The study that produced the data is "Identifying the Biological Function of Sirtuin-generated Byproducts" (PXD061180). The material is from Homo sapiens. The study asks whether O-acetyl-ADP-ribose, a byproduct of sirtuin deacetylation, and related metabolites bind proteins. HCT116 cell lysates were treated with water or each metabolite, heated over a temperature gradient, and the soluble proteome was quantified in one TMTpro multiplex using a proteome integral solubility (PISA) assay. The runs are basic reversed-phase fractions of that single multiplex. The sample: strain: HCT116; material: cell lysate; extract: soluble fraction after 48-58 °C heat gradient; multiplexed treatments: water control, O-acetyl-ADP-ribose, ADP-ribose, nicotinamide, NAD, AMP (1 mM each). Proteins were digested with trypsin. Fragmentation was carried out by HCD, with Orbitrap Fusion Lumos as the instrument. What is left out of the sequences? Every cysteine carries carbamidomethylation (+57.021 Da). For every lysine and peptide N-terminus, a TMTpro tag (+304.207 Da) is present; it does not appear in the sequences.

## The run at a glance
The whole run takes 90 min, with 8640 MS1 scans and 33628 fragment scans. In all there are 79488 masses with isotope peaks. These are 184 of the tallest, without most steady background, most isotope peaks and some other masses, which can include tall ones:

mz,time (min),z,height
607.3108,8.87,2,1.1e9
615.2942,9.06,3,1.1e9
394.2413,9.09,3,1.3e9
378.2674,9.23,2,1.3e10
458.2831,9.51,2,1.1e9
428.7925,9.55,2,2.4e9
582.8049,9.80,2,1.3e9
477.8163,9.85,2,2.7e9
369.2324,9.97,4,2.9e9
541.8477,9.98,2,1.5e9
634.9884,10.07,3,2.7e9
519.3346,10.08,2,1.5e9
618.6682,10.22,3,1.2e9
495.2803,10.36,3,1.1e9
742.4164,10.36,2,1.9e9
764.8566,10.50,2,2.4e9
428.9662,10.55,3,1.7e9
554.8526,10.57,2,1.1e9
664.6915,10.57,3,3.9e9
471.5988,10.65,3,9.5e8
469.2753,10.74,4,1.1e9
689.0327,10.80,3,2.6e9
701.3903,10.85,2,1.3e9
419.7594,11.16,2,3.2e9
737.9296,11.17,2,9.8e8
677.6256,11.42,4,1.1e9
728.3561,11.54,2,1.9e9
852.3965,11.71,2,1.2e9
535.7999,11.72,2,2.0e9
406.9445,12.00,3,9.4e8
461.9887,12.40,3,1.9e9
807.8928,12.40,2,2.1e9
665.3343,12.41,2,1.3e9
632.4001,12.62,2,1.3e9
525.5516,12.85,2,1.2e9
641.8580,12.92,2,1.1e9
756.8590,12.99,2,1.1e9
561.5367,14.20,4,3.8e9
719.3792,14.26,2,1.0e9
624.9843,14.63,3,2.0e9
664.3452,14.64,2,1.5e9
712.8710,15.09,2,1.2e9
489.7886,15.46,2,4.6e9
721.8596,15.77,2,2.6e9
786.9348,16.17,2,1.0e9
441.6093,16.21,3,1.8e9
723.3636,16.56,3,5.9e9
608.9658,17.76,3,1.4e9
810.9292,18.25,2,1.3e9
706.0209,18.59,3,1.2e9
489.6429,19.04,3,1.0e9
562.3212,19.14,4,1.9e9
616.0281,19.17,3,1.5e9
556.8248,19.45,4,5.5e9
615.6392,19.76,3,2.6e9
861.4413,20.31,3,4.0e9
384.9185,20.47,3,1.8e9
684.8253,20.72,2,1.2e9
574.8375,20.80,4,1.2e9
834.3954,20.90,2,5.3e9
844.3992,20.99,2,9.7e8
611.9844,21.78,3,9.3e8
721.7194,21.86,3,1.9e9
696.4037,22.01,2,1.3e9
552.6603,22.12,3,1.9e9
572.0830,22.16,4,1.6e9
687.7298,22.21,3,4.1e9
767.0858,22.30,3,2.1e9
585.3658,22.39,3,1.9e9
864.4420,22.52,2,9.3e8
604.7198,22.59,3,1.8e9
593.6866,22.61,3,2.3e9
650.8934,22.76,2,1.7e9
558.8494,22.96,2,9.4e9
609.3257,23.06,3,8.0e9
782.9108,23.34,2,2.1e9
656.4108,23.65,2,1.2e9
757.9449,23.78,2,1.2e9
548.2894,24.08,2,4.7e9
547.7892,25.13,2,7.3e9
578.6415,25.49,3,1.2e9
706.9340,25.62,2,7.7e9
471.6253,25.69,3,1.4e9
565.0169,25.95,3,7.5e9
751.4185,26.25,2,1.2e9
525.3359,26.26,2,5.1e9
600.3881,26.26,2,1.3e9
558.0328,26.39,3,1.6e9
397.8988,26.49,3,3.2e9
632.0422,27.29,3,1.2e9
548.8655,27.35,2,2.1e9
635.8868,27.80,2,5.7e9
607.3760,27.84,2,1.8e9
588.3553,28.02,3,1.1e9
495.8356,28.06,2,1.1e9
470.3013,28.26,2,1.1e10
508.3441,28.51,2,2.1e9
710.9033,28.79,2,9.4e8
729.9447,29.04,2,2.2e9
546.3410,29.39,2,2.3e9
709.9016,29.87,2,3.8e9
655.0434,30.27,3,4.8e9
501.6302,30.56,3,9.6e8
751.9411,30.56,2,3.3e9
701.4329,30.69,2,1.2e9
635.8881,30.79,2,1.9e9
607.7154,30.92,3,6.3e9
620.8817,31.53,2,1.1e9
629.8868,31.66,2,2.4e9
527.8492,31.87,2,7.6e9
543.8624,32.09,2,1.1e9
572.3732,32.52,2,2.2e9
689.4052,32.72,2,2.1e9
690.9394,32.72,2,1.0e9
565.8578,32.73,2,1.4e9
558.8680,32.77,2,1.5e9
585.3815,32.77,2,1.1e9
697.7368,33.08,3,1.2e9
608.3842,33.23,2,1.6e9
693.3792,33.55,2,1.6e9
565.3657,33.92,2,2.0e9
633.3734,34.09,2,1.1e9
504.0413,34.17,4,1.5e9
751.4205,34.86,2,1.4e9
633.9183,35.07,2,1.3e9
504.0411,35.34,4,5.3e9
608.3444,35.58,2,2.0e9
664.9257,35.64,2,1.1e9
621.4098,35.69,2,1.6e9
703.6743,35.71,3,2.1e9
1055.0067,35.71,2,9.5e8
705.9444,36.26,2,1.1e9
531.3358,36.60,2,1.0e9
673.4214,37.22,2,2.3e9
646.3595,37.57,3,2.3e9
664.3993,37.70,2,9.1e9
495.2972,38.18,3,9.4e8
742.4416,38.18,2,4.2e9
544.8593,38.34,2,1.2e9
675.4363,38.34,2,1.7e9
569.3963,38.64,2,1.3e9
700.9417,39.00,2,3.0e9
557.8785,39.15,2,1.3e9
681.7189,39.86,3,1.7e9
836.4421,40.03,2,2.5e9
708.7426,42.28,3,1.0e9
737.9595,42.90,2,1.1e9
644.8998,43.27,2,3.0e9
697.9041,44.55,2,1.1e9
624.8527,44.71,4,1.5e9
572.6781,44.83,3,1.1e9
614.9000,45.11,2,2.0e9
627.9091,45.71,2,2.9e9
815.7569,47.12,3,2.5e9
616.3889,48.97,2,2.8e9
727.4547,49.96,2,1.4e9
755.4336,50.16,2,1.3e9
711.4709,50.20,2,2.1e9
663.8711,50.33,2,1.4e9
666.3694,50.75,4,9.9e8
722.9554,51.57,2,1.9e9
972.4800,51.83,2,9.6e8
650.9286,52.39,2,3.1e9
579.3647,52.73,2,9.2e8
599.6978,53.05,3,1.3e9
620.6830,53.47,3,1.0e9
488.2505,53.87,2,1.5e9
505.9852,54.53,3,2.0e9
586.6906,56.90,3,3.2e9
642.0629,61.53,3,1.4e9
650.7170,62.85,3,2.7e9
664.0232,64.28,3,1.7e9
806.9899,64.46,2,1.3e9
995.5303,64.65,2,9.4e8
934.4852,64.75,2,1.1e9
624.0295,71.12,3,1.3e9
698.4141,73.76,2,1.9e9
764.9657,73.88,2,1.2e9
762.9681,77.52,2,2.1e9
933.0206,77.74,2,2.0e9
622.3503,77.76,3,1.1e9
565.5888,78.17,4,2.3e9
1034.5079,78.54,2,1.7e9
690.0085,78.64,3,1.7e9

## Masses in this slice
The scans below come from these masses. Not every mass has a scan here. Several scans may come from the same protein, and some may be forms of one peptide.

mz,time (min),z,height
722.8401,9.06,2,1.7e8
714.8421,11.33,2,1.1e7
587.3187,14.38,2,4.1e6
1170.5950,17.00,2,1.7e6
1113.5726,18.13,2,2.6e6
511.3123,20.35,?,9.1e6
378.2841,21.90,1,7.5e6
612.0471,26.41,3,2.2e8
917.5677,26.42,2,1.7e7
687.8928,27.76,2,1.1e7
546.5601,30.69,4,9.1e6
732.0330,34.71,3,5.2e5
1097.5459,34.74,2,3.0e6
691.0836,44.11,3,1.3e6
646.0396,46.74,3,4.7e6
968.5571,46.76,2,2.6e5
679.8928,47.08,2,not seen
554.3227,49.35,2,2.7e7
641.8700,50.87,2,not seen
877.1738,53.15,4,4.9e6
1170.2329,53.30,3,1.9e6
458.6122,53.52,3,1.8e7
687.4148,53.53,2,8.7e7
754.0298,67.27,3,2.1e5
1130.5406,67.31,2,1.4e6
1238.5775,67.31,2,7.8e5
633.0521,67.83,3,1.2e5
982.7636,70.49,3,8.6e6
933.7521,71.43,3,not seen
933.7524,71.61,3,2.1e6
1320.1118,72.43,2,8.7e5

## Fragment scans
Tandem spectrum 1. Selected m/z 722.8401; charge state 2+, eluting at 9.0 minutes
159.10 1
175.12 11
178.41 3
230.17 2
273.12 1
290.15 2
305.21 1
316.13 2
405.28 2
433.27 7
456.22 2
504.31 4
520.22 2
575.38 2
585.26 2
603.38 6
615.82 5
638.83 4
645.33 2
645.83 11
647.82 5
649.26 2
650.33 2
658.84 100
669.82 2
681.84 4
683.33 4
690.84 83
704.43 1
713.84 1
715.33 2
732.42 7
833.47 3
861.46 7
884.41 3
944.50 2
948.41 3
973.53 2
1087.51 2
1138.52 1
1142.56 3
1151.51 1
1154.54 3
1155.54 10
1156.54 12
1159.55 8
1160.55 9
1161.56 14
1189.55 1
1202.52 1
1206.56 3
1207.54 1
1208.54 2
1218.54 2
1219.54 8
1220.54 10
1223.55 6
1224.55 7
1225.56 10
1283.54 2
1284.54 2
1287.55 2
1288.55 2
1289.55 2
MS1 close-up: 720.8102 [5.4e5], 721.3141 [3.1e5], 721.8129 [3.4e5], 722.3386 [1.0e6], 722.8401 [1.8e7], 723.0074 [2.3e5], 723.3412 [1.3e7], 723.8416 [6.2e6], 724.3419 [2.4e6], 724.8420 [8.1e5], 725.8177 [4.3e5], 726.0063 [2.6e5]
Peak labels:
175.12,y1+
290.15,y2+
433.27,b1+
504.31,b2+
603.38,b3+
732.42,b4+
861.46,b5+
1155.54,b7+
273.12,y2-NH3+
520.22,y4-CH4SO+
649.26,y5-CH4SO+
948.41,y8-CH4SO+
944.50,b6-CH4SO+
1138.52,b7-NH3+
405.28,a1+
575.38,a3+
704.43,a4+
833.47,a5+
690.84,prec-CH4SO++
713.84,prec-H2O++
305.21,whole tag
1156.54,b7+ M+1
Possible sequences:
1. QAVEEM(ox)M(ox)DR - 90%

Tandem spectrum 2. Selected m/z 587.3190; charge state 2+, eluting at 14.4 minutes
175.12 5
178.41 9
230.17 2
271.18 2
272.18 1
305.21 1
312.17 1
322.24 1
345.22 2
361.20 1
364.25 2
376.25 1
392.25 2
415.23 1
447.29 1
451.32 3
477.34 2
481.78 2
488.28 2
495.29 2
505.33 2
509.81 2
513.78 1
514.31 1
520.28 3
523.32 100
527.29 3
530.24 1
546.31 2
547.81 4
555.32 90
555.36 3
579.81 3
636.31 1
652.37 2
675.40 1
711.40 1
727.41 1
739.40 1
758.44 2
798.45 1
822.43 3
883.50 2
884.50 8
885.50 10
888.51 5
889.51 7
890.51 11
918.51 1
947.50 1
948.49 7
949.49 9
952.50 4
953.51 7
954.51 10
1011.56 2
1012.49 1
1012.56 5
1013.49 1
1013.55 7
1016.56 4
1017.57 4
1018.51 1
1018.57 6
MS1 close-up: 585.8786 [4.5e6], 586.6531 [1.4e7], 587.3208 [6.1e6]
Peak labels:
175.12,y1+
392.25,b1+
505.33,b2+
652.37,b3+
739.40,b4+
271.18,y2-NH3+
675.40,b4-CH4SO+
822.43,b5-CH4SO+
364.25,a1+
477.34,a2+
711.40,a4+
555.32,prec-CH4SO++
305.21,whole tag
Possible sequences:
1. SLM(ox)SM(ox)IR - 90%

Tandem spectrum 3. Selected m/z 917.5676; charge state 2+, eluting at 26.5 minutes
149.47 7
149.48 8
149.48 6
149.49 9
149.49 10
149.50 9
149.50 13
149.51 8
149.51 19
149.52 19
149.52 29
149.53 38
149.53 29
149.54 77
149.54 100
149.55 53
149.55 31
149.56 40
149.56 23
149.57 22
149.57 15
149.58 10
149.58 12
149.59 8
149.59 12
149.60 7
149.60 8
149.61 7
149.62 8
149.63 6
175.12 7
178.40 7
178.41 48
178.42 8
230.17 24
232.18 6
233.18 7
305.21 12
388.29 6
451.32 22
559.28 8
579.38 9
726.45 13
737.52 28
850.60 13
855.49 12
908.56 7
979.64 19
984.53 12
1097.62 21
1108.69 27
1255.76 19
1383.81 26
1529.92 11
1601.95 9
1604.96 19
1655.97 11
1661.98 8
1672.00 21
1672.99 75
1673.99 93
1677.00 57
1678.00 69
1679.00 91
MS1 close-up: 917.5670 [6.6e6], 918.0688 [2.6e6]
Peak labels:
451.32,y1+
579.38,y2+
726.45,y3+
855.49,y4+
984.53,y5+
1097.62,y6+
737.52,b1+
850.60,b2+
979.64,b3+
1108.69,b4+
1255.76,b5+
1383.81,b6+
908.56,prec-H2O++
305.21,whole tag
Possible sequences:
1. KLEEFQK - 99%

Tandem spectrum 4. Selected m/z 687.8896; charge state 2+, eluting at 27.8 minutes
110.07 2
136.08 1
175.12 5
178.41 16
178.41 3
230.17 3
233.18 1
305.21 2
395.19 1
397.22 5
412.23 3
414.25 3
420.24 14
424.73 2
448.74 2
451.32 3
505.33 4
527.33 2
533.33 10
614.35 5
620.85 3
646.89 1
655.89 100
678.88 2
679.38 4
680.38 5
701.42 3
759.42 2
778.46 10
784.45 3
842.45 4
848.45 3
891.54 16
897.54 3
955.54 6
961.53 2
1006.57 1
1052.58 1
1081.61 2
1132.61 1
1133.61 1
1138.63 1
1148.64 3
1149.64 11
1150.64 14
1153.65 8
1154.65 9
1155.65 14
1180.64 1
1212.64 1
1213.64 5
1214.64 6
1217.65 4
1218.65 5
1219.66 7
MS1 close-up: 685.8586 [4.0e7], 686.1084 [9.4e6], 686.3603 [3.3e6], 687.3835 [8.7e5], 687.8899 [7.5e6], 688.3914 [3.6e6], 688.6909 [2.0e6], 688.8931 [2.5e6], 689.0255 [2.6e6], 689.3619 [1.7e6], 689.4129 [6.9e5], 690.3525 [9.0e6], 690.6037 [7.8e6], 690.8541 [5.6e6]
Peak labels:
175.12,y1+
414.25,y4+
527.33,y5+
842.45,y8+
955.54,y9+
420.24,b1+
533.33,b2+
701.42,b4+
848.45,b5+
961.53,b6+
397.22,y4-NH3+
778.46,y8-CH4SO+
891.54,y9-CH4SO+
784.45,b5-CH4SO+
897.54,b6-CH4SO+
505.33,a2+
655.89,prec-CH4SO++
678.88,prec-H2O++
679.38,prec-NH3++
305.21,whole tag
Possible sequences:
1. DIPAM(ox)LPAAR - 99%

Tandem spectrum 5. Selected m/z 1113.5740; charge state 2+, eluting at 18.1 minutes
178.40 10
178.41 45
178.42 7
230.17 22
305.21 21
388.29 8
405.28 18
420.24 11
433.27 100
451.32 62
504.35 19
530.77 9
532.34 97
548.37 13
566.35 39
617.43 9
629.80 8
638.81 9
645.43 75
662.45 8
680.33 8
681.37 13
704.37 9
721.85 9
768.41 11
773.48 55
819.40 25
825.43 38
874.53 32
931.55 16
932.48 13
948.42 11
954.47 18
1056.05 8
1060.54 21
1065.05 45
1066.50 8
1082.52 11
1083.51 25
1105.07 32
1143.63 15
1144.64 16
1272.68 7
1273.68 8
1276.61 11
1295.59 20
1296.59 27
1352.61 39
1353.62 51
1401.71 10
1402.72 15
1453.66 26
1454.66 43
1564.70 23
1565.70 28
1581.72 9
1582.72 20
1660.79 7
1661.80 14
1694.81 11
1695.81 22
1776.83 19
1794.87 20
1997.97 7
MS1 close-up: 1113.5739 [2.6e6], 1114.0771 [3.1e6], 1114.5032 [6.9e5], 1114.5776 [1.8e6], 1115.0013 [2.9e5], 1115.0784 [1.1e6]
Peak labels:
451.32,y1+
566.35,y2+
681.37,y3+
768.41,y4+
825.43,y5+
954.47,y6+
1083.51,y7+
1295.59,y9+
1352.61,y10+
1453.66,y11+
1581.72,y12+
1694.81,y13+
433.27,b1+
532.34,b2+
645.43,b3+
773.48,b4+
874.53,b5+
931.55,b6+
1143.63,b8+
1272.68,b9+
1401.71,b10+
1660.79,b13+
1564.70,y12-NH3+
405.28,a1+
504.35,a2+
617.43,a3+
1105.07,prec-NH3++
305.21,whole tag
1144.64,b8+ M+1
1273.68,b9+ M+1
1296.59,y9+ M+1
1353.62,y10+ M+1
1402.72,b10+ M+1
1454.66,y11+ M+1
1565.70,y12-NH3+ M+1
1661.80,b13+ M+1
1695.81,y13+ M+1
Possible sequences:
1. QVIQTGPDEEGSDDK - 99%

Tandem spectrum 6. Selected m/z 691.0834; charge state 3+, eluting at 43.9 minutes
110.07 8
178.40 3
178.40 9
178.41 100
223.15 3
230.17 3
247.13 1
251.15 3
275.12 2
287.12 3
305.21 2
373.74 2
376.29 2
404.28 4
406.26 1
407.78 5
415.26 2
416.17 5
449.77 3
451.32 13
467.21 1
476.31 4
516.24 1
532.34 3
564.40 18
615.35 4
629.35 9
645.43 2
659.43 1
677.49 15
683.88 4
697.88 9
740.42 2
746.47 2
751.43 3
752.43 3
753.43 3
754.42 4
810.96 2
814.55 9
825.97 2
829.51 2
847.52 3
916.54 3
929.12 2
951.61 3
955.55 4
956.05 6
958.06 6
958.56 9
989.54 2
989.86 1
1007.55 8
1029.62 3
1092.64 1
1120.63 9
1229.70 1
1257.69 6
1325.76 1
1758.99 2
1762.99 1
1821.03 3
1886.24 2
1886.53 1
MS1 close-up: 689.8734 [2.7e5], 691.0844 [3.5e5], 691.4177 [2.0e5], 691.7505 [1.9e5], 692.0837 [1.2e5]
Peak labels:
451.32,y1+
564.40,y2+
677.49,y3+
814.55,y4+
407.78,y4++
951.61,y5+
476.31,y5++
1325.76,y8+
404.28,b1+
532.34,b2+
645.43,b3+
746.47,b4+
847.52,b5+
1007.55,b6+
1120.63,b7+
1257.69,b8+
629.35,b8++
697.88,b9++
754.42,b10++
810.96,b11++
825.97,y11-NH3++
829.51,b5-H2O+
989.54,b6-H2O+
376.29,a1+
1092.64,a7+
1229.70,a8+
223.15,int IH-CO
247.13,int HH-CO
251.15,int IH
275.12,int HH
110.07,Imm-H
305.21,whole tag
Possible sequences:
1. VQLTTCIHHIIK - 99%

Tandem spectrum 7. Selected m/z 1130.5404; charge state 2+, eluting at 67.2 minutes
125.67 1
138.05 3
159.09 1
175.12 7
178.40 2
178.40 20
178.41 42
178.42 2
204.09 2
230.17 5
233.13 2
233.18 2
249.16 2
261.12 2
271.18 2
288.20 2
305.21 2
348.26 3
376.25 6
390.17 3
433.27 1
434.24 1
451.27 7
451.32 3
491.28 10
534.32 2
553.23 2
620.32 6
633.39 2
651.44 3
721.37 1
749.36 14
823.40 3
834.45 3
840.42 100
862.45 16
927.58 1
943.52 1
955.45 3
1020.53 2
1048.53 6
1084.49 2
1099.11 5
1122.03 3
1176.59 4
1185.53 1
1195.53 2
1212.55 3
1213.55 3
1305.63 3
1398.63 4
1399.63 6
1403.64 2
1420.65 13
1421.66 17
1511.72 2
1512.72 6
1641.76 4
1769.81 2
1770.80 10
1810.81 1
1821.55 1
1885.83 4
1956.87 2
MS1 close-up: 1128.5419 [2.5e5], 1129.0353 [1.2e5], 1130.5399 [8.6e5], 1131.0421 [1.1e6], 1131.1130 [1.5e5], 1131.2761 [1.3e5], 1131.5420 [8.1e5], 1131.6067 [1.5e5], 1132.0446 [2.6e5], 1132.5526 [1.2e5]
Peak labels:
175.12,y1+
288.20,y2+
451.27,y3+
840.42,y6+
955.45,y7+
1084.49,y8+
1212.55,y9+
1398.63,y10+
1511.72,y11+
1769.81,y13+
376.25,b1+
491.28,b2+
620.32,b3+
749.36,b4+
862.45,b5+
1048.53,b6+
1176.59,b7+
1305.63,b8+
1420.65,b9+
271.18,y2-NH3+
434.24,y3-NH3+
823.40,y6-NH3+
1195.53,y9-NH3+
1403.64,b9-NH3+
348.26,a1+
721.37,a4+
834.45,a5+
1020.53,a6+
1122.03,prec-NH3++
233.13,int PY-CO
261.12,int PY
390.17,int PYE
553.23,int PYEY
159.09,Imm-W
305.21,whole tag
1213.55,y9+ M+1
1399.63,y10+ M+1
1421.66,b9+ M+1
Possible sequences:
1. ADEELWQEDPYEYIR - 99%

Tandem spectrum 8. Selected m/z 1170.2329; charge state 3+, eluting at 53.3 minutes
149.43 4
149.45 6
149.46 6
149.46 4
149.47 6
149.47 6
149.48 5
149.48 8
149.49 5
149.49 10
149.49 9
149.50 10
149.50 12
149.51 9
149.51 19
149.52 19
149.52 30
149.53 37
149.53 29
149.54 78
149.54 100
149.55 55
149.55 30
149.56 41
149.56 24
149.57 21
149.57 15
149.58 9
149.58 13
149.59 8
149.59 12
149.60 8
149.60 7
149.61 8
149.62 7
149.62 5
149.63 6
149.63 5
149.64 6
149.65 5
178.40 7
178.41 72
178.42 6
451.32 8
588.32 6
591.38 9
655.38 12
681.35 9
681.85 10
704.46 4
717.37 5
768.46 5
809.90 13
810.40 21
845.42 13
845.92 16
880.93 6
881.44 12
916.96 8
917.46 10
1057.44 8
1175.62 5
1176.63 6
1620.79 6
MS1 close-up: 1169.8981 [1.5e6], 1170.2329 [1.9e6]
Peak labels:
451.32,y1+
655.38,y3+
768.46,y4+
1175.62,b7+
588.32,b7++
681.35,b9++
809.90,b12++
845.42,b13++
880.93,b14++
591.38,y3-CH4SO+
704.46,y4-CH4SO+
681.85,b9++ M+1
810.40,b12++ M+1
845.92,b13++ M+1
881.44,b14++ M+1
1176.63,b7+ M+1
Possible sequences:
1. LREEEVDADAADAAAAEEEDGEFLGM(ox)K with an M+3 precursor - 90%

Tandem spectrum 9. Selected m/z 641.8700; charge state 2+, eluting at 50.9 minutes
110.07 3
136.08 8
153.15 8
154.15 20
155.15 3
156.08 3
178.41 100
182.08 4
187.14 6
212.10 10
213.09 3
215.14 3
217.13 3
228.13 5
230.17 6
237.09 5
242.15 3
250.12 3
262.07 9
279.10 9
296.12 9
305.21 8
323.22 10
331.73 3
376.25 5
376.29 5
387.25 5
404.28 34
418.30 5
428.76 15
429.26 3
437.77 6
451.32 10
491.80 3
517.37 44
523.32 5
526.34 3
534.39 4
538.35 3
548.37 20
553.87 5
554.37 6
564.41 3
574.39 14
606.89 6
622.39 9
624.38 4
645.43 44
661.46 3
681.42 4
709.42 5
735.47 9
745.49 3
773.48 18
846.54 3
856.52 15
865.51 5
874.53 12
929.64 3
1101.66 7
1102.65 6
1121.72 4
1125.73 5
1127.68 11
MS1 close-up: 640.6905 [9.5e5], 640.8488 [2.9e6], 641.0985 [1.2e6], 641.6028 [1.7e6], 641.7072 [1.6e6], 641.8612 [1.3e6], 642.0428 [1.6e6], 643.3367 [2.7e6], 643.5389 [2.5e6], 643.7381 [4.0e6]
Peak labels:
182.08,y1+
296.12,y2+
404.28,b1+
517.37,b2+
645.43,b3+
773.48,b4+
874.53,b5+
1101.66,b7+
279.10,y2-NH3+
856.52,b5-H2O+
376.29,a1+
745.49,a4+
846.54,a5+
136.08,Imm-Y
305.21,whole tag
Possible sequences:
1. VLQQTLNY - 99%

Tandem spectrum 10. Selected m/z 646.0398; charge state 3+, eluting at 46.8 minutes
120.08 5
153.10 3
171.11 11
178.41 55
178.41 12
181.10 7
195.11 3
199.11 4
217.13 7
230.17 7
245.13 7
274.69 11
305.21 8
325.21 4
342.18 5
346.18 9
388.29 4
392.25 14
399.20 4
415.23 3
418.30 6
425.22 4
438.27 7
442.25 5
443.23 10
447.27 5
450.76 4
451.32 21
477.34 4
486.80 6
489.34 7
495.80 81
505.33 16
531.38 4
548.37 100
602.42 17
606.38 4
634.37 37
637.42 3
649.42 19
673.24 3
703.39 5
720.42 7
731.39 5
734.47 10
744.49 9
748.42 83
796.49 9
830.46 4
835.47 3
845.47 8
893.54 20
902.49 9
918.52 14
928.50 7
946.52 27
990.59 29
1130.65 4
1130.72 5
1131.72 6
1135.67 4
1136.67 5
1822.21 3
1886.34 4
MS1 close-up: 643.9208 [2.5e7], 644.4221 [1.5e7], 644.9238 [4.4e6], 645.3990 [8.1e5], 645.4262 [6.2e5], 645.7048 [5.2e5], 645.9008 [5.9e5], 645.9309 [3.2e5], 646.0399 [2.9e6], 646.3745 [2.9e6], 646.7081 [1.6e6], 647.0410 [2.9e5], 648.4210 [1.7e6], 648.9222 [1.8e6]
Peak labels:
451.32,y1+
548.37,y2+
274.69,y2++
649.42,y3+
325.21,y3++
796.49,y4+
893.54,y5+
447.27,y5++
990.59,y6+
495.80,y6++
392.25,b1+
505.33,b2+
634.37,b3+
748.42,b4+
845.47,b5+
946.52,b6+
438.27,y5-H2O++
486.80,y6-H2O++
731.39,b4-NH3+
928.50,b6-H2O+
477.34,a2+
606.38,a3+
720.42,a4+
918.52,a6+
171.11,int PT-CO
181.10,int PT-H2O
195.11,int PP
199.11,int PT
217.13,int PF-CO
245.13,int PF
342.18,int PPF
346.18,int PFT
443.23,int TPPF
120.08,Imm-F
305.21,whole tag
Possible sequences:
1. SLENPTPPFTPK - 99%

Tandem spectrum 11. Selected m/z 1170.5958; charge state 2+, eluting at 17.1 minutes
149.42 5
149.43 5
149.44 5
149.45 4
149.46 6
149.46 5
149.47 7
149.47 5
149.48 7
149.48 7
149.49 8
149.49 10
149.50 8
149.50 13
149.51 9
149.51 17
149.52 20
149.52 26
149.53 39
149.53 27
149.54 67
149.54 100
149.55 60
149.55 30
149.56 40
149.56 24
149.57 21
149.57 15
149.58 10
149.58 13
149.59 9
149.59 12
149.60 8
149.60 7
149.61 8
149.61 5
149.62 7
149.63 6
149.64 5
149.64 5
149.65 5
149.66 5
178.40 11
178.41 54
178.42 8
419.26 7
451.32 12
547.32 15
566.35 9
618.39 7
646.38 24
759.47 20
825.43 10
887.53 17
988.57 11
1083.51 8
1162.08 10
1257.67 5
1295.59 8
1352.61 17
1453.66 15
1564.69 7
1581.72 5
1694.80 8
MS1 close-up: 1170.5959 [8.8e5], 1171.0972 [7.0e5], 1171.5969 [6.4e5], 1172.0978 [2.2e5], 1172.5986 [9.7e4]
Against scan 5, the neutral mass is about 114.04 Da heavier. Shared peaks include scan 5's y2+, y5+, y7+, y9+, y10+, y11+, y12+ and y13+. Shifted by that mass: that scan's b1+ to 547.32 (b2+ here), b2+ to 646.38 (b3+ here), b3+ to 759.47 (b4+ here), b4+ to 887.53 (b5+ here), b5+ to 988.57 (b6+ here).
Peak labels:
451.32,y1+
566.35,y2+
825.43,y5+
1083.51,y7+
1295.59,y9+
1352.61,y10+
1453.66,y11+
1581.72,y12+
1694.80,y13+
419.26,b1+
547.32,b2+
646.38,b3+
759.47,b4+
887.53,b5+
988.57,b6+
1257.67,b9+
1564.69,y12-NH3+
618.39,a3+
1162.08,prec-NH3++
Possible sequences:
1. NQVIQTGPDEEGSDDK - 99%

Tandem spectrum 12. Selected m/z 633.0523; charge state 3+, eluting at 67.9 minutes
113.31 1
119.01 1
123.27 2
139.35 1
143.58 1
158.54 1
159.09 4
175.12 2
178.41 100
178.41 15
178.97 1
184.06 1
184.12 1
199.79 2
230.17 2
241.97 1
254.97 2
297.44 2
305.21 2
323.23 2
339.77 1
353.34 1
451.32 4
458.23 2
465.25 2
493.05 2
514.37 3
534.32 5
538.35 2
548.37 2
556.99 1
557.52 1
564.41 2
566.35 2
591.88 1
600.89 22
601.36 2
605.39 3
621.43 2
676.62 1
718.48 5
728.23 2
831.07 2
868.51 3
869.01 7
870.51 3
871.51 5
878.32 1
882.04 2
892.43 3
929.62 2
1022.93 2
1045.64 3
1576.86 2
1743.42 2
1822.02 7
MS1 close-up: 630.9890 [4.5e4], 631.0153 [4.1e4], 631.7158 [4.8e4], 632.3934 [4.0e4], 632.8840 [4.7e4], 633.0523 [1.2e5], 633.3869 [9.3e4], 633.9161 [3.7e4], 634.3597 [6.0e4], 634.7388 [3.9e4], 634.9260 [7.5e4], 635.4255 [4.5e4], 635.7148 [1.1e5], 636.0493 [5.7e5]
Peak labels: no assignments
Possible sequences: no peptide assigned

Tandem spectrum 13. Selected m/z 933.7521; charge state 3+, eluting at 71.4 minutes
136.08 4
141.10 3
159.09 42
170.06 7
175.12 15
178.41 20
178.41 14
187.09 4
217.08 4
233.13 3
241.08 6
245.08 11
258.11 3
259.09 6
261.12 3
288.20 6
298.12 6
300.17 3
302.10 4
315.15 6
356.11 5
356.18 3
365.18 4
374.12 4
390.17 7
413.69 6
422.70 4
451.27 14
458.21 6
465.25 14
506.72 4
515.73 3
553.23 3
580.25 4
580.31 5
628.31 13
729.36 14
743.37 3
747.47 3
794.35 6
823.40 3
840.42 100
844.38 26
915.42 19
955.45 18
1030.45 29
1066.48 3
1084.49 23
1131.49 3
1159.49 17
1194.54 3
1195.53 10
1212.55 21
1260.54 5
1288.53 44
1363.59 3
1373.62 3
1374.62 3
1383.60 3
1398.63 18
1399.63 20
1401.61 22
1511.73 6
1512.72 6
Compared with scan 7, the neutral mass is about 539.17 Da heavier. Shared peaks include that scan's y1+, y2+, y3+, y6+, y7+, y8+, y9+ and y10+. Shifted by that mass: that scan's b1+ to 915.42 (b5+ here), b2+ to 1030.45 (b6+ here), b3+ to 1159.49 (b7+ here), b4+ to 1288.53 (b8+ here), b5+ to 1401.61 (b9+ here).
Peak labels:
175.12,y1+
288.20,y2+
451.27,y3+
580.31,y4+
743.37,y5+
840.42,y6+
955.45,y7+
1084.49,y8+
1212.55,y9+
1398.63,y10+
465.25,b1+
628.31,b2+
729.36,b3+
844.38,b4+
915.42,b5+
1030.45,b6+
1159.49,b7+
1288.53,b8+
1401.61,b9+
823.40,y6-NH3+
1066.48,y8-H2O+
1194.54,y9-H2O+
1195.53,y9-NH3+
1383.60,b9-H2O+
1131.49,a7+
1260.54,a8+
1373.62,a9+
217.08,int TD
233.13,int PY-CO
241.08,int EE-H2O
245.08,int DE
258.11,int QE
259.09,int EE
261.12,int PY
300.17,int LW
302.10,int DAD
315.15,int WQ
356.11,int DEE-H2O
374.12,int DEE
390.17,int PYE
553.23,int PYEY
136.08,Imm-Y
159.09,Imm-W
1374.62,a9+ M+1
1399.63,y10+ M+1
Possible sequences:
1. CYTDADEELWQEDPYEYIR - 99%

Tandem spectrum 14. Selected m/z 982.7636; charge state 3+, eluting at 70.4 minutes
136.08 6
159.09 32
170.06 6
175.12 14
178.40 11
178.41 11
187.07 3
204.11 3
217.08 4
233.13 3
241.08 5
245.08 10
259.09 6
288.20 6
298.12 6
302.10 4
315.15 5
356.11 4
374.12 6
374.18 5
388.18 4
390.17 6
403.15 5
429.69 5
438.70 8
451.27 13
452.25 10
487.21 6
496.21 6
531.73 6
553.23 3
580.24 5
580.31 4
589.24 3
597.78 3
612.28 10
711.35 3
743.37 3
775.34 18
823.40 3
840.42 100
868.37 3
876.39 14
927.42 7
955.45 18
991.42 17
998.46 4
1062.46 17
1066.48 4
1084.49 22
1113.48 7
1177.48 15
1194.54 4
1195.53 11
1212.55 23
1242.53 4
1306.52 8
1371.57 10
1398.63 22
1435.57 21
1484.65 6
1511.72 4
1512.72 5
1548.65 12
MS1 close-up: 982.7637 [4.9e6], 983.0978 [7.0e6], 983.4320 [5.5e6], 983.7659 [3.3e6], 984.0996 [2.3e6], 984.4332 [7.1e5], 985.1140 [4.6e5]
Against scan 13, this peptide measures about 147.03 Da heavier. The peaks in common include scan 13's y3+, y4+, y5+, y6+, y7+, y8+, y9+ and y10+. Moved by the same mass: that scan's b1+ to 612.28 (b2+ here), b2+ to 775.34 (b3+ here), b3+ to 876.39 (b4+ here), b4+ to 991.42 (b5+ here), b5+ to 1062.46 (b6+ here).
Peak labels:
175.12,y1+
288.20,y2+
451.27,y3+
580.31,y4+
743.37,y5+
840.42,y6+
955.45,y7+
1084.49,y8+
1212.55,y9+
1398.63,y10+
1511.72,y11+
452.25,b1+
612.28,b2+
775.34,b3+
876.39,b4+
991.42,b5+
1062.46,b6+
1177.48,b7+
1306.52,b8+
1435.57,b9+
1548.65,b10+
823.40,y6-NH3+
1066.48,y8-H2O+
1194.54,y9-H2O+
1195.53,y9-NH3+
597.78,y9-H2O++
711.35,b3-CH4SO+
927.42,b5-CH4SO+
998.46,b6-CH4SO+
1113.48,b7-CH4SO+
1242.53,b8-CH4SO+
1371.57,b9-CH4SO+
1484.65,b10-CH4SO+
187.07,int DA
217.08,int TD
241.08,int EE-H2O
245.08,int DE
259.09,int EE
302.10,int DAD
315.15,int WQ
356.11,int DEE-H2O
374.12,int DEE
390.17,int PYE
403.15,int TDAD
553.23,int PYEY
136.08,Imm-Y
159.09,Imm-W
1512.72,y11+ M+1
Possible sequences:
1. M(ox)CYTDADEELWQEDPYEYIR - 99%

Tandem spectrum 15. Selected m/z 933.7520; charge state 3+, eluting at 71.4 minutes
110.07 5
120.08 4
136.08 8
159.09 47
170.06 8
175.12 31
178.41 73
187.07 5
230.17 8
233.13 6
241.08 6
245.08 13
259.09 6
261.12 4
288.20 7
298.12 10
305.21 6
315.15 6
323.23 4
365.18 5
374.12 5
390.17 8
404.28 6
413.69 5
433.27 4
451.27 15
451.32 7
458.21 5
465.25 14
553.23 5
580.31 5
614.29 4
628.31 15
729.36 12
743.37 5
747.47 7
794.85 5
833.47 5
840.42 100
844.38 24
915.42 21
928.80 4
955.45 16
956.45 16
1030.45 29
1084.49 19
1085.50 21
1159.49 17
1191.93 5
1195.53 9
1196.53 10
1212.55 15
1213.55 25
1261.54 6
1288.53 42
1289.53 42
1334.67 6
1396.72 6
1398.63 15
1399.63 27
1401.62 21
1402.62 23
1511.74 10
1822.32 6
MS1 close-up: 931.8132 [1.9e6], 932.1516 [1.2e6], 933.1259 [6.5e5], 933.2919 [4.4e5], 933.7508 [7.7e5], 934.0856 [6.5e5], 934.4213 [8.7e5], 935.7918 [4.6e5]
Same precursor as scan 13 and at about the same time. The peaks in common include that scan's y3+, y4+, y5+, y6+, y7+, y8+, y9+ and y10+.
Peak labels:
175.12,y1+
288.20,y2+
451.27,y3+
580.31,y4+
743.37,y5+
840.42,y6+
955.45,y7+
1084.49,y8+
1212.55,y9+
1398.63,y10+
465.25,b1+
628.31,b2+
729.36,b3+
844.38,b4+
915.42,b5+
1030.45,b6+
1159.49,b7+
1288.53,b8+
1401.62,b9+
1195.53,y9-NH3+
187.07,int DA
233.13,int PY-CO
241.08,int EE-H2O
245.08,int DE
259.09,int EE
261.12,int PY
315.15,int WQ
374.12,int DEE
390.17,int PYE
553.23,int PYEY
136.08,Imm-Y
159.09,Imm-W
305.21,whole tag
956.45,y7+ M+1
1085.50,y8+ M+1
1196.53,y9-NH3+ M+1
1289.53,b8+ M+1
1402.62,b9+ M+1
Possible sequences:
1. CYTDADEELWQEDPYEYIR - 99%

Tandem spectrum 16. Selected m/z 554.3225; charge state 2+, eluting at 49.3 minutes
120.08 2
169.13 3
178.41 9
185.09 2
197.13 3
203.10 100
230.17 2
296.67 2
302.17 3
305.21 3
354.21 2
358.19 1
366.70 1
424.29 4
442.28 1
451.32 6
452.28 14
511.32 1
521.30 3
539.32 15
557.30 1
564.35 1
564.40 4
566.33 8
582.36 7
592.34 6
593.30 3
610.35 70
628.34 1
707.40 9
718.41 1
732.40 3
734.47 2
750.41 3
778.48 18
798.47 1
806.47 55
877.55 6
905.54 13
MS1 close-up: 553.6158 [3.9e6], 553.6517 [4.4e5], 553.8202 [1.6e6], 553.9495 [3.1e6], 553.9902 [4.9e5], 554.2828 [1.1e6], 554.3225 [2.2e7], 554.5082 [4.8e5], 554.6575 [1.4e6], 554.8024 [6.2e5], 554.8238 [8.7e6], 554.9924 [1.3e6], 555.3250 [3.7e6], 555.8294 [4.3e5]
Peak labels:
203.10,y2+
302.17,y3+
452.28,b1+
539.32,b2+
610.35,b3+
707.40,b4+
806.47,b5+
905.54,b6+
185.09,y2-H2O+
521.30,b2-H2O+
592.34,b3-H2O+
424.29,a1+
511.32,a2+
582.36,a3+
778.48,a5+
877.55,a6+
169.13,int PV-CO
197.13,int PV
120.08,Imm-F
305.21,whole tag
Possible sequences:
1. FSAPVVPS - 99%

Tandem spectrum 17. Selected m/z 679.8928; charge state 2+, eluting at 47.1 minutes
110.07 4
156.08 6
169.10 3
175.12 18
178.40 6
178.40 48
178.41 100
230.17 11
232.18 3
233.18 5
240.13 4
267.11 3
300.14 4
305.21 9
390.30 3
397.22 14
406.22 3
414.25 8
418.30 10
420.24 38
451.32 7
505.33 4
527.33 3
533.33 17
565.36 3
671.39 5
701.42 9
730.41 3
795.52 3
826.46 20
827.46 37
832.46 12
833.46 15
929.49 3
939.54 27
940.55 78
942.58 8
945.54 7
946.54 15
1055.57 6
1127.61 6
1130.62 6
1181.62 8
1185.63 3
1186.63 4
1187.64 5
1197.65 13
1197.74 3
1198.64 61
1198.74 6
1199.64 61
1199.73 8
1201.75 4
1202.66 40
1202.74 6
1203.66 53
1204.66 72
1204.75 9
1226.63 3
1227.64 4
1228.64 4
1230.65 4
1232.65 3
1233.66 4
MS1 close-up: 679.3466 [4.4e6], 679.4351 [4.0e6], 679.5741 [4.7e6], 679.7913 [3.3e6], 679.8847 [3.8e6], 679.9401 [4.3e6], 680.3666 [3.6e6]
Relative to scan 4, this peptide measures about 15.99 Da lighter. Recurring here: that scan's b1+, b2+, b4+, y1+, y4+ and y5+. Moved by the same mass: scan 4's b5+ to 832.46, b6+ to 945.54, y8+ to 826.46, y9+ to 939.54.
Peak labels:
175.12,y1+
414.25,y4+
527.33,y5+
826.46,y8+
939.54,y9+
420.24,b1+
533.33,b2+
701.42,b4+
832.46,b5+
945.54,b6+
397.22,y4-NH3+
505.33,a2+
305.21,whole tag
Possible sequences:
1. DIPAMLPAAR - 99%

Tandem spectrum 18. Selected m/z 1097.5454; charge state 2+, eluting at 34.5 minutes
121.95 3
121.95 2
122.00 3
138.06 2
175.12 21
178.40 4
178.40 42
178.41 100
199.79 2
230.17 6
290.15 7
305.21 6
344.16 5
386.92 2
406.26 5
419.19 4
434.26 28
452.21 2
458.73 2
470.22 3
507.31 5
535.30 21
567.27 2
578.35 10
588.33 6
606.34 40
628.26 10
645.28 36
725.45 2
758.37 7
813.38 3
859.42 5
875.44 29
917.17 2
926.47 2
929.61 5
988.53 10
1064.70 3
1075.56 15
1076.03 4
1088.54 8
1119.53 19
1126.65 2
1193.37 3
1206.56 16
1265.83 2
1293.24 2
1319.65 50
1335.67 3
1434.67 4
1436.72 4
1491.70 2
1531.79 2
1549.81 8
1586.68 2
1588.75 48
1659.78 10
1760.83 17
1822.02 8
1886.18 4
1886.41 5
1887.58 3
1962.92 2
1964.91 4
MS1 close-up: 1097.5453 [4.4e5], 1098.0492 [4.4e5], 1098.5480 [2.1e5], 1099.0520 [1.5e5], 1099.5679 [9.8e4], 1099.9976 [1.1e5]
Peak labels:
175.12,y1+
290.15,y2+
419.19,y3+
645.28,y5+
758.37,y6+
859.42,y7+
1119.53,y9+
1206.56,y10+
1319.65,y11+
1434.67,y12+
1491.70,y13+
1588.75,y14+
1659.78,y15+
1760.83,y16+
434.26,b1+
535.30,b2+
606.34,b3+
875.44,b6+
988.53,b7+
1075.56,b8+
1335.67,b10+
1436.72,b11+
1549.81,b12+
628.26,y5-NH3+
588.33,b3-H2O+
1531.79,b12-H2O+
406.26,a1+
507.31,a2+
578.35,a3+
1088.54,prec-H2O++
470.22,int PGDIS
305.21,whole tag
Possible sequences:
1. ETAPGDISPYTIPEEDR - 99%

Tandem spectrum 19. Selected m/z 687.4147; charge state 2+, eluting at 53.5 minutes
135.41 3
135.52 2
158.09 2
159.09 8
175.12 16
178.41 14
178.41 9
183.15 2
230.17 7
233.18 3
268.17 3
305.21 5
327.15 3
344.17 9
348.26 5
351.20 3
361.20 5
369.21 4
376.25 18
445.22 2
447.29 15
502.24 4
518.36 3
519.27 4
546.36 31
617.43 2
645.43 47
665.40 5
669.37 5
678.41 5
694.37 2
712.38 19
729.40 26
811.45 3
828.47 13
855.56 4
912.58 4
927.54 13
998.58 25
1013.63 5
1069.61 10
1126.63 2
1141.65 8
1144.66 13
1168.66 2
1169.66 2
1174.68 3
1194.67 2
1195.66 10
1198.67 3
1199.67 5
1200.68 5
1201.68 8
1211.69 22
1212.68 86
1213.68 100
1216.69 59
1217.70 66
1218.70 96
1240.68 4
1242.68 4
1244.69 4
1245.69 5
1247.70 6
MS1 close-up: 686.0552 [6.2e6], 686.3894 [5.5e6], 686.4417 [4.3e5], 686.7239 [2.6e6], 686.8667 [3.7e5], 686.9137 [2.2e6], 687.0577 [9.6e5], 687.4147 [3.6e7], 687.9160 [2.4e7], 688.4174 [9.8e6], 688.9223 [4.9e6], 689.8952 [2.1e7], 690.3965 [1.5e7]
Peak labels:
175.12,y1+
361.20,y2+
519.27,y4+
729.40,y6+
828.47,y7+
927.54,y8+
998.58,y9+
376.25,b1+
447.29,b2+
546.36,b3+
645.43,b4+
855.56,b6+
912.58,b7+
1013.63,b8+
158.09,y1-NH3+
344.17,y2-NH3+
445.22,y3-NH3+
502.24,y4-NH3+
712.38,y6-NH3+
811.45,y7-NH3+
348.26,a1+
518.36,a3+
617.43,a4+
678.41,prec-H2O++
268.17,int PLG
369.21,int PLGT
159.09,Imm-W
305.21,whole tag
Possible sequences:
1. AAVVPLGTWR - 99%

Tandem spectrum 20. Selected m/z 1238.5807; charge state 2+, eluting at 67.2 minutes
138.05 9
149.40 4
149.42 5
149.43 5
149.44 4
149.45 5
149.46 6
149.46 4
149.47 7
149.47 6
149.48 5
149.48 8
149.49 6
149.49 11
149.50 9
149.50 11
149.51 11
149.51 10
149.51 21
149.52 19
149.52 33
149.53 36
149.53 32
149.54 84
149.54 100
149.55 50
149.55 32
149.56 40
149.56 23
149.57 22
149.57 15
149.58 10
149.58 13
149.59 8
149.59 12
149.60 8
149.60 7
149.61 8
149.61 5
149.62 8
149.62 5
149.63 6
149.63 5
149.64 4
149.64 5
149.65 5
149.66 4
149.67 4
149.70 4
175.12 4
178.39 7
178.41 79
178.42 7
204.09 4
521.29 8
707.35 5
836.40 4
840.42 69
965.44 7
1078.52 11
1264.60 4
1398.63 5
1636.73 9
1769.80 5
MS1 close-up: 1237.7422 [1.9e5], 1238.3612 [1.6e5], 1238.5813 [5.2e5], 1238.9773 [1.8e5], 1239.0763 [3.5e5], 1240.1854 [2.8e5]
Against scan 7, this peptide measures about 216.08 Da heavier. The two peak together, so the shorter may have broken off the longer in the ion source. The peaks in common include that scan's y1+, y6+, y10+ and y13+. Shifted by that mass: scan 7's b2+ to 707.35 (b4+ here), b3+ to 836.40 (b5+ here), b4+ to 965.44 (b6+ here), b5+ to 1078.52 (b7+ here), b6+ to 1264.60 (b8+ here).
Peak labels:
175.12,y1+
840.42,y6+
1398.63,y10+
1769.80,y13+
521.29,b2+
707.35,b4+
836.40,b5+
965.44,b6+
1078.52,b7+
1264.60,b8+
1636.73,b11+
Possible sequences:
1. TDADEELWQEDPYEYIR - 80%
2. another sequence or form - 20%

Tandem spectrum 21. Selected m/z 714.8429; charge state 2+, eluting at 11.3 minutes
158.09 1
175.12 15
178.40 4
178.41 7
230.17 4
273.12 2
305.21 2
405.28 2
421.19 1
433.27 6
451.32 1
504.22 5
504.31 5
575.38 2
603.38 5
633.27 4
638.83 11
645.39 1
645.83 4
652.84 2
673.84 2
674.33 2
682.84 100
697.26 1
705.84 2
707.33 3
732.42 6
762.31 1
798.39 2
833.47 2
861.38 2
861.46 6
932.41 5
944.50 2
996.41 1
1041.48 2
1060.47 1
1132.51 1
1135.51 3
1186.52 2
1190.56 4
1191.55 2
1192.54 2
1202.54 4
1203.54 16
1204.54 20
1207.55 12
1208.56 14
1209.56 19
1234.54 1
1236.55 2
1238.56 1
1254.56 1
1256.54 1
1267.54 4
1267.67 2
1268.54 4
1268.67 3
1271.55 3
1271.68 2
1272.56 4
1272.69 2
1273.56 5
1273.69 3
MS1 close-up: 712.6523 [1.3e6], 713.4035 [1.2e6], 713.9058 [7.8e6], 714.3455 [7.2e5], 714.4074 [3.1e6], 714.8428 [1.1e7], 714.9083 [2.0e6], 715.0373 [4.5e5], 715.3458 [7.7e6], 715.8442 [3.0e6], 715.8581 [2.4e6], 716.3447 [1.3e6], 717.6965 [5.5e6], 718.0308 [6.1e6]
Against scan 1, the neutral mass is about 15.99 Da lighter. Recurring here: that scan's b1+, b2+, b3+, b4+, b5+ and y1+.
Peak labels:
175.12,y1+
421.19,y3+
697.26,y5+
996.41,y8+
433.27,b1+
504.31,b2+
603.38,b3+
732.42,b4+
861.46,b5+
1254.56,b8+
158.09,y1-NH3+
273.12,y2-NH3+
504.22,y4-CH4SO+
633.27,y5-CH4SO+
762.31,y6-CH4SO+
861.38,y7-CH4SO+
932.41,y8-CH4SO+
944.50,b6-CH4SO+
1190.56,b8-CH4SO+
1236.55,b8-H2O+
405.28,a1+
575.38,a3+
833.47,a5+
682.84,prec-CH4SO++
705.84,prec-H2O++
305.21,whole tag
Possible sequences:
1. QAVEEM(ox)MDR - 95%

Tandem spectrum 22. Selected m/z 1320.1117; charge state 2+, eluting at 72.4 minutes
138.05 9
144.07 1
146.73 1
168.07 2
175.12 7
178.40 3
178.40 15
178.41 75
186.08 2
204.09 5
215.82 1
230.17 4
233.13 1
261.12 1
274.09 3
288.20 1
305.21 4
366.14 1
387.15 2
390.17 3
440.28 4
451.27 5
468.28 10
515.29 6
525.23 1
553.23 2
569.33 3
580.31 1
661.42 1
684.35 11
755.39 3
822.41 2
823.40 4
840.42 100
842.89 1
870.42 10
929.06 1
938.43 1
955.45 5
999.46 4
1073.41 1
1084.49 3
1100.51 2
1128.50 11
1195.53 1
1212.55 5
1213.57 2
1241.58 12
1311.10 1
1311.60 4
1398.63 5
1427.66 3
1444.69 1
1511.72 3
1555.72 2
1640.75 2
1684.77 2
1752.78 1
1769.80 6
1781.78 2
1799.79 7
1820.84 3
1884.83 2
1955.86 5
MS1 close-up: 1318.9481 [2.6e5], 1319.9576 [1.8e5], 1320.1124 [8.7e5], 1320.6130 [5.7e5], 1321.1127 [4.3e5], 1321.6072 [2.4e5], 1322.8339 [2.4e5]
Relative to scan 15, the neutral mass is about 160.03 Da lighter. The peaks in common include that scan's y2+, y3+, y4+, y6+, y7+, y8+, y9+ and y10+. Moved by the same mass: scan 15's b2+ to 468.28 (b1+ here), b3+ to 569.33 (b2+ here), b4+ to 684.35 (b3+ here), b5+ to 755.39 (b4+ here), b6+ to 870.42 (b5+ here).
Peak labels:
175.12,y1+
288.20,y2+
451.27,y3+
580.31,y4+
840.42,y6+
955.45,y7+
1084.49,y8+
1212.55,y9+
1398.63,y10+
1511.72,y11+
1640.75,y12+
1769.80,y13+
1884.83,y14+
1955.86,y15+
468.28,b1+
569.33,b2+
684.35,b3+
755.39,b4+
870.42,b5+
999.46,b6+
1128.50,b7+
1241.58,b8+
1427.66,b9+
1555.72,b10+
1684.77,b11+
1799.79,b12+
822.41,y6-H2O+
823.40,y6-NH3+
938.43,y7-NH3+
1195.53,y9-NH3+
1752.78,y13-NH3+
1781.78,b12-H2O+
440.28,a1+
1100.51,a7+
1311.10,prec-H2O++
1311.60,prec-NH3++
233.13,int PY-CO
261.12,int PY
390.17,int PYE
553.23,int PYEY
305.21,whole tag
Possible sequences:
1. YTDADEELWQEDPYEYIR - 99%

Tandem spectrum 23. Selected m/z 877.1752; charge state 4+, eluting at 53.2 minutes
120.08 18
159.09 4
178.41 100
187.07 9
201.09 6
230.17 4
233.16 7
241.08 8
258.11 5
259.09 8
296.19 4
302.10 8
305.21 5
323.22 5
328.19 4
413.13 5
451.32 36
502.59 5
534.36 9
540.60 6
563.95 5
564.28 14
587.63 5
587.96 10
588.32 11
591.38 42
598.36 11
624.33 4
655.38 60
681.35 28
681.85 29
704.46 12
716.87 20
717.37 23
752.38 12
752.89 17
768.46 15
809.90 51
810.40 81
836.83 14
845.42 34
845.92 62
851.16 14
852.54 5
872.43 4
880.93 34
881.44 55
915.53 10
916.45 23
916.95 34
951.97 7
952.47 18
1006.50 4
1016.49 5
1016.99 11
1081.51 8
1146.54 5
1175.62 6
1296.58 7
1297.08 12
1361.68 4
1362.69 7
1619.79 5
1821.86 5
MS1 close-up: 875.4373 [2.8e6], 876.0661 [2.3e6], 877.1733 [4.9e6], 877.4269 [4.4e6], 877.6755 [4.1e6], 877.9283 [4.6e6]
Peak labels:
451.32,y1+
598.36,y2+
655.38,y3+
328.19,y3++
768.46,y4+
915.53,y5+
1175.62,b7+
588.32,b7++
1361.68,b9+
681.35,b9++
716.87,b10++
752.38,b11++
809.90,b12++
845.42,b13++
880.93,b14++
916.45,b15++
951.97,b16++
1016.49,b17++
534.36,y2-CH4SO+
591.38,y3-CH4SO+
296.19,y3-CH4SO++
704.46,y4-CH4SO+
258.11,int ADA
302.10,int DAD
120.08,Imm-F
305.21,whole tag
681.85,b9++ M+1
717.37,b10++ M+1
752.89,b11++ M+1
810.40,b12++ M+1
845.92,b13++ M+1
881.44,b14++ M+1
916.95,b15++ M+1
1016.99,b17++ M+1
Possible sequences:
1. LREEEVDADAADAAAAEEEDGEFLGM(ox)K - 99%

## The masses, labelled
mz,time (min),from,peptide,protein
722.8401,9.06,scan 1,QAVEEM(ox)M(ox)DR,SHTN1
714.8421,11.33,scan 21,QAVEEM(ox)MDR,SHTN1
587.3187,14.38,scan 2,SLM(ox)SM(ox)IR,SHTN1
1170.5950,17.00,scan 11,NQVIQTGPDEEGSDDK,IPO7
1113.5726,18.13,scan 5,QVIQTGPDEEGSDDK,IPO7
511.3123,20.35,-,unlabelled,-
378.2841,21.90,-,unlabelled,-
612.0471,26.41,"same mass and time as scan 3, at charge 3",KLEEFQK,SHTN1
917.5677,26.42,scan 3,KLEEFQK,SHTN1
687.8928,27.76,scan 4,DIPAM(ox)LPAAR,YIPF3
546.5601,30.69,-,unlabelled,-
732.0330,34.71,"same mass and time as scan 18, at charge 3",ETAPGDISPYTIPEEDR,IPO7
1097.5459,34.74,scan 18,ETAPGDISPYTIPEEDR,IPO7
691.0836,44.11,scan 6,VQLTTCIHHIIK,IPO7
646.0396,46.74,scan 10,SLENPTPPFTPK,ARHGEF11
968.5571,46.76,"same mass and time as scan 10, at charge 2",SLENPTPPFTPK,ARHGEF11
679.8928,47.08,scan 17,DIPAMLPAAR,YIPF3
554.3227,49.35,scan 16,FSAPVVPS,IPO7
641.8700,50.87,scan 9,VLQQTLNY,IPO7
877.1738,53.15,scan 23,LREEEVDADAADAAAAEEEDGEFLGM(ox)K,YIPF3
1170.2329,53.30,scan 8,LREEEVDADAADAAAAEEEDGEFLGM(ox)K with an M+3 precursor,YIPF3
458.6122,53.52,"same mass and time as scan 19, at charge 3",AAVVPLGTWR,EBP
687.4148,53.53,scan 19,AAVVPLGTWR,EBP
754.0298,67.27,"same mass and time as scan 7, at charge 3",ADEELWQEDPYEYIR,IPO7
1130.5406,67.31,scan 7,ADEELWQEDPYEYIR,IPO7
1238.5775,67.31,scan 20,TDADEELWQEDPYEYIR (uncertain),"IPO7, if the peptide is right"
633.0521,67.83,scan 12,unlabelled,-
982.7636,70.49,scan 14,M(ox)CYTDADEELWQEDPYEYIR,IPO7
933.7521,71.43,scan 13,CYTDADEELWQEDPYEYIR,IPO7
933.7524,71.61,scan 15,CYTDADEELWQEDPYEYIR,IPO7
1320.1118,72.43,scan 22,YTDADEELWQEDPYEYIR,IPO7

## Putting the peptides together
- Scans 1, 2, 3 and 21: 3 peptides of Shootin-1 (SHTN1, A0MZ66). These scans cover residues 51-57, 372-378 and 408-416 of its 631 residues.
- Scans 4, 8, 17 and 23: 2 peptides of Protein YIPF3 (YIPF3, Q9GZM5). These scans cover residues 57-83 and 321-330 of its 350 residues.
- Scans 5, 6, 7, 9, 11, 13, 14, 15, 16, 18 and 22: 10 peptides of Importin-7 (IPO7, O95373). These scans cover residues 72-88, 108-119, 321-328, 358-377, 589-604 and 1019-1026 of its 1038 residues. Scan 20 may belong here too.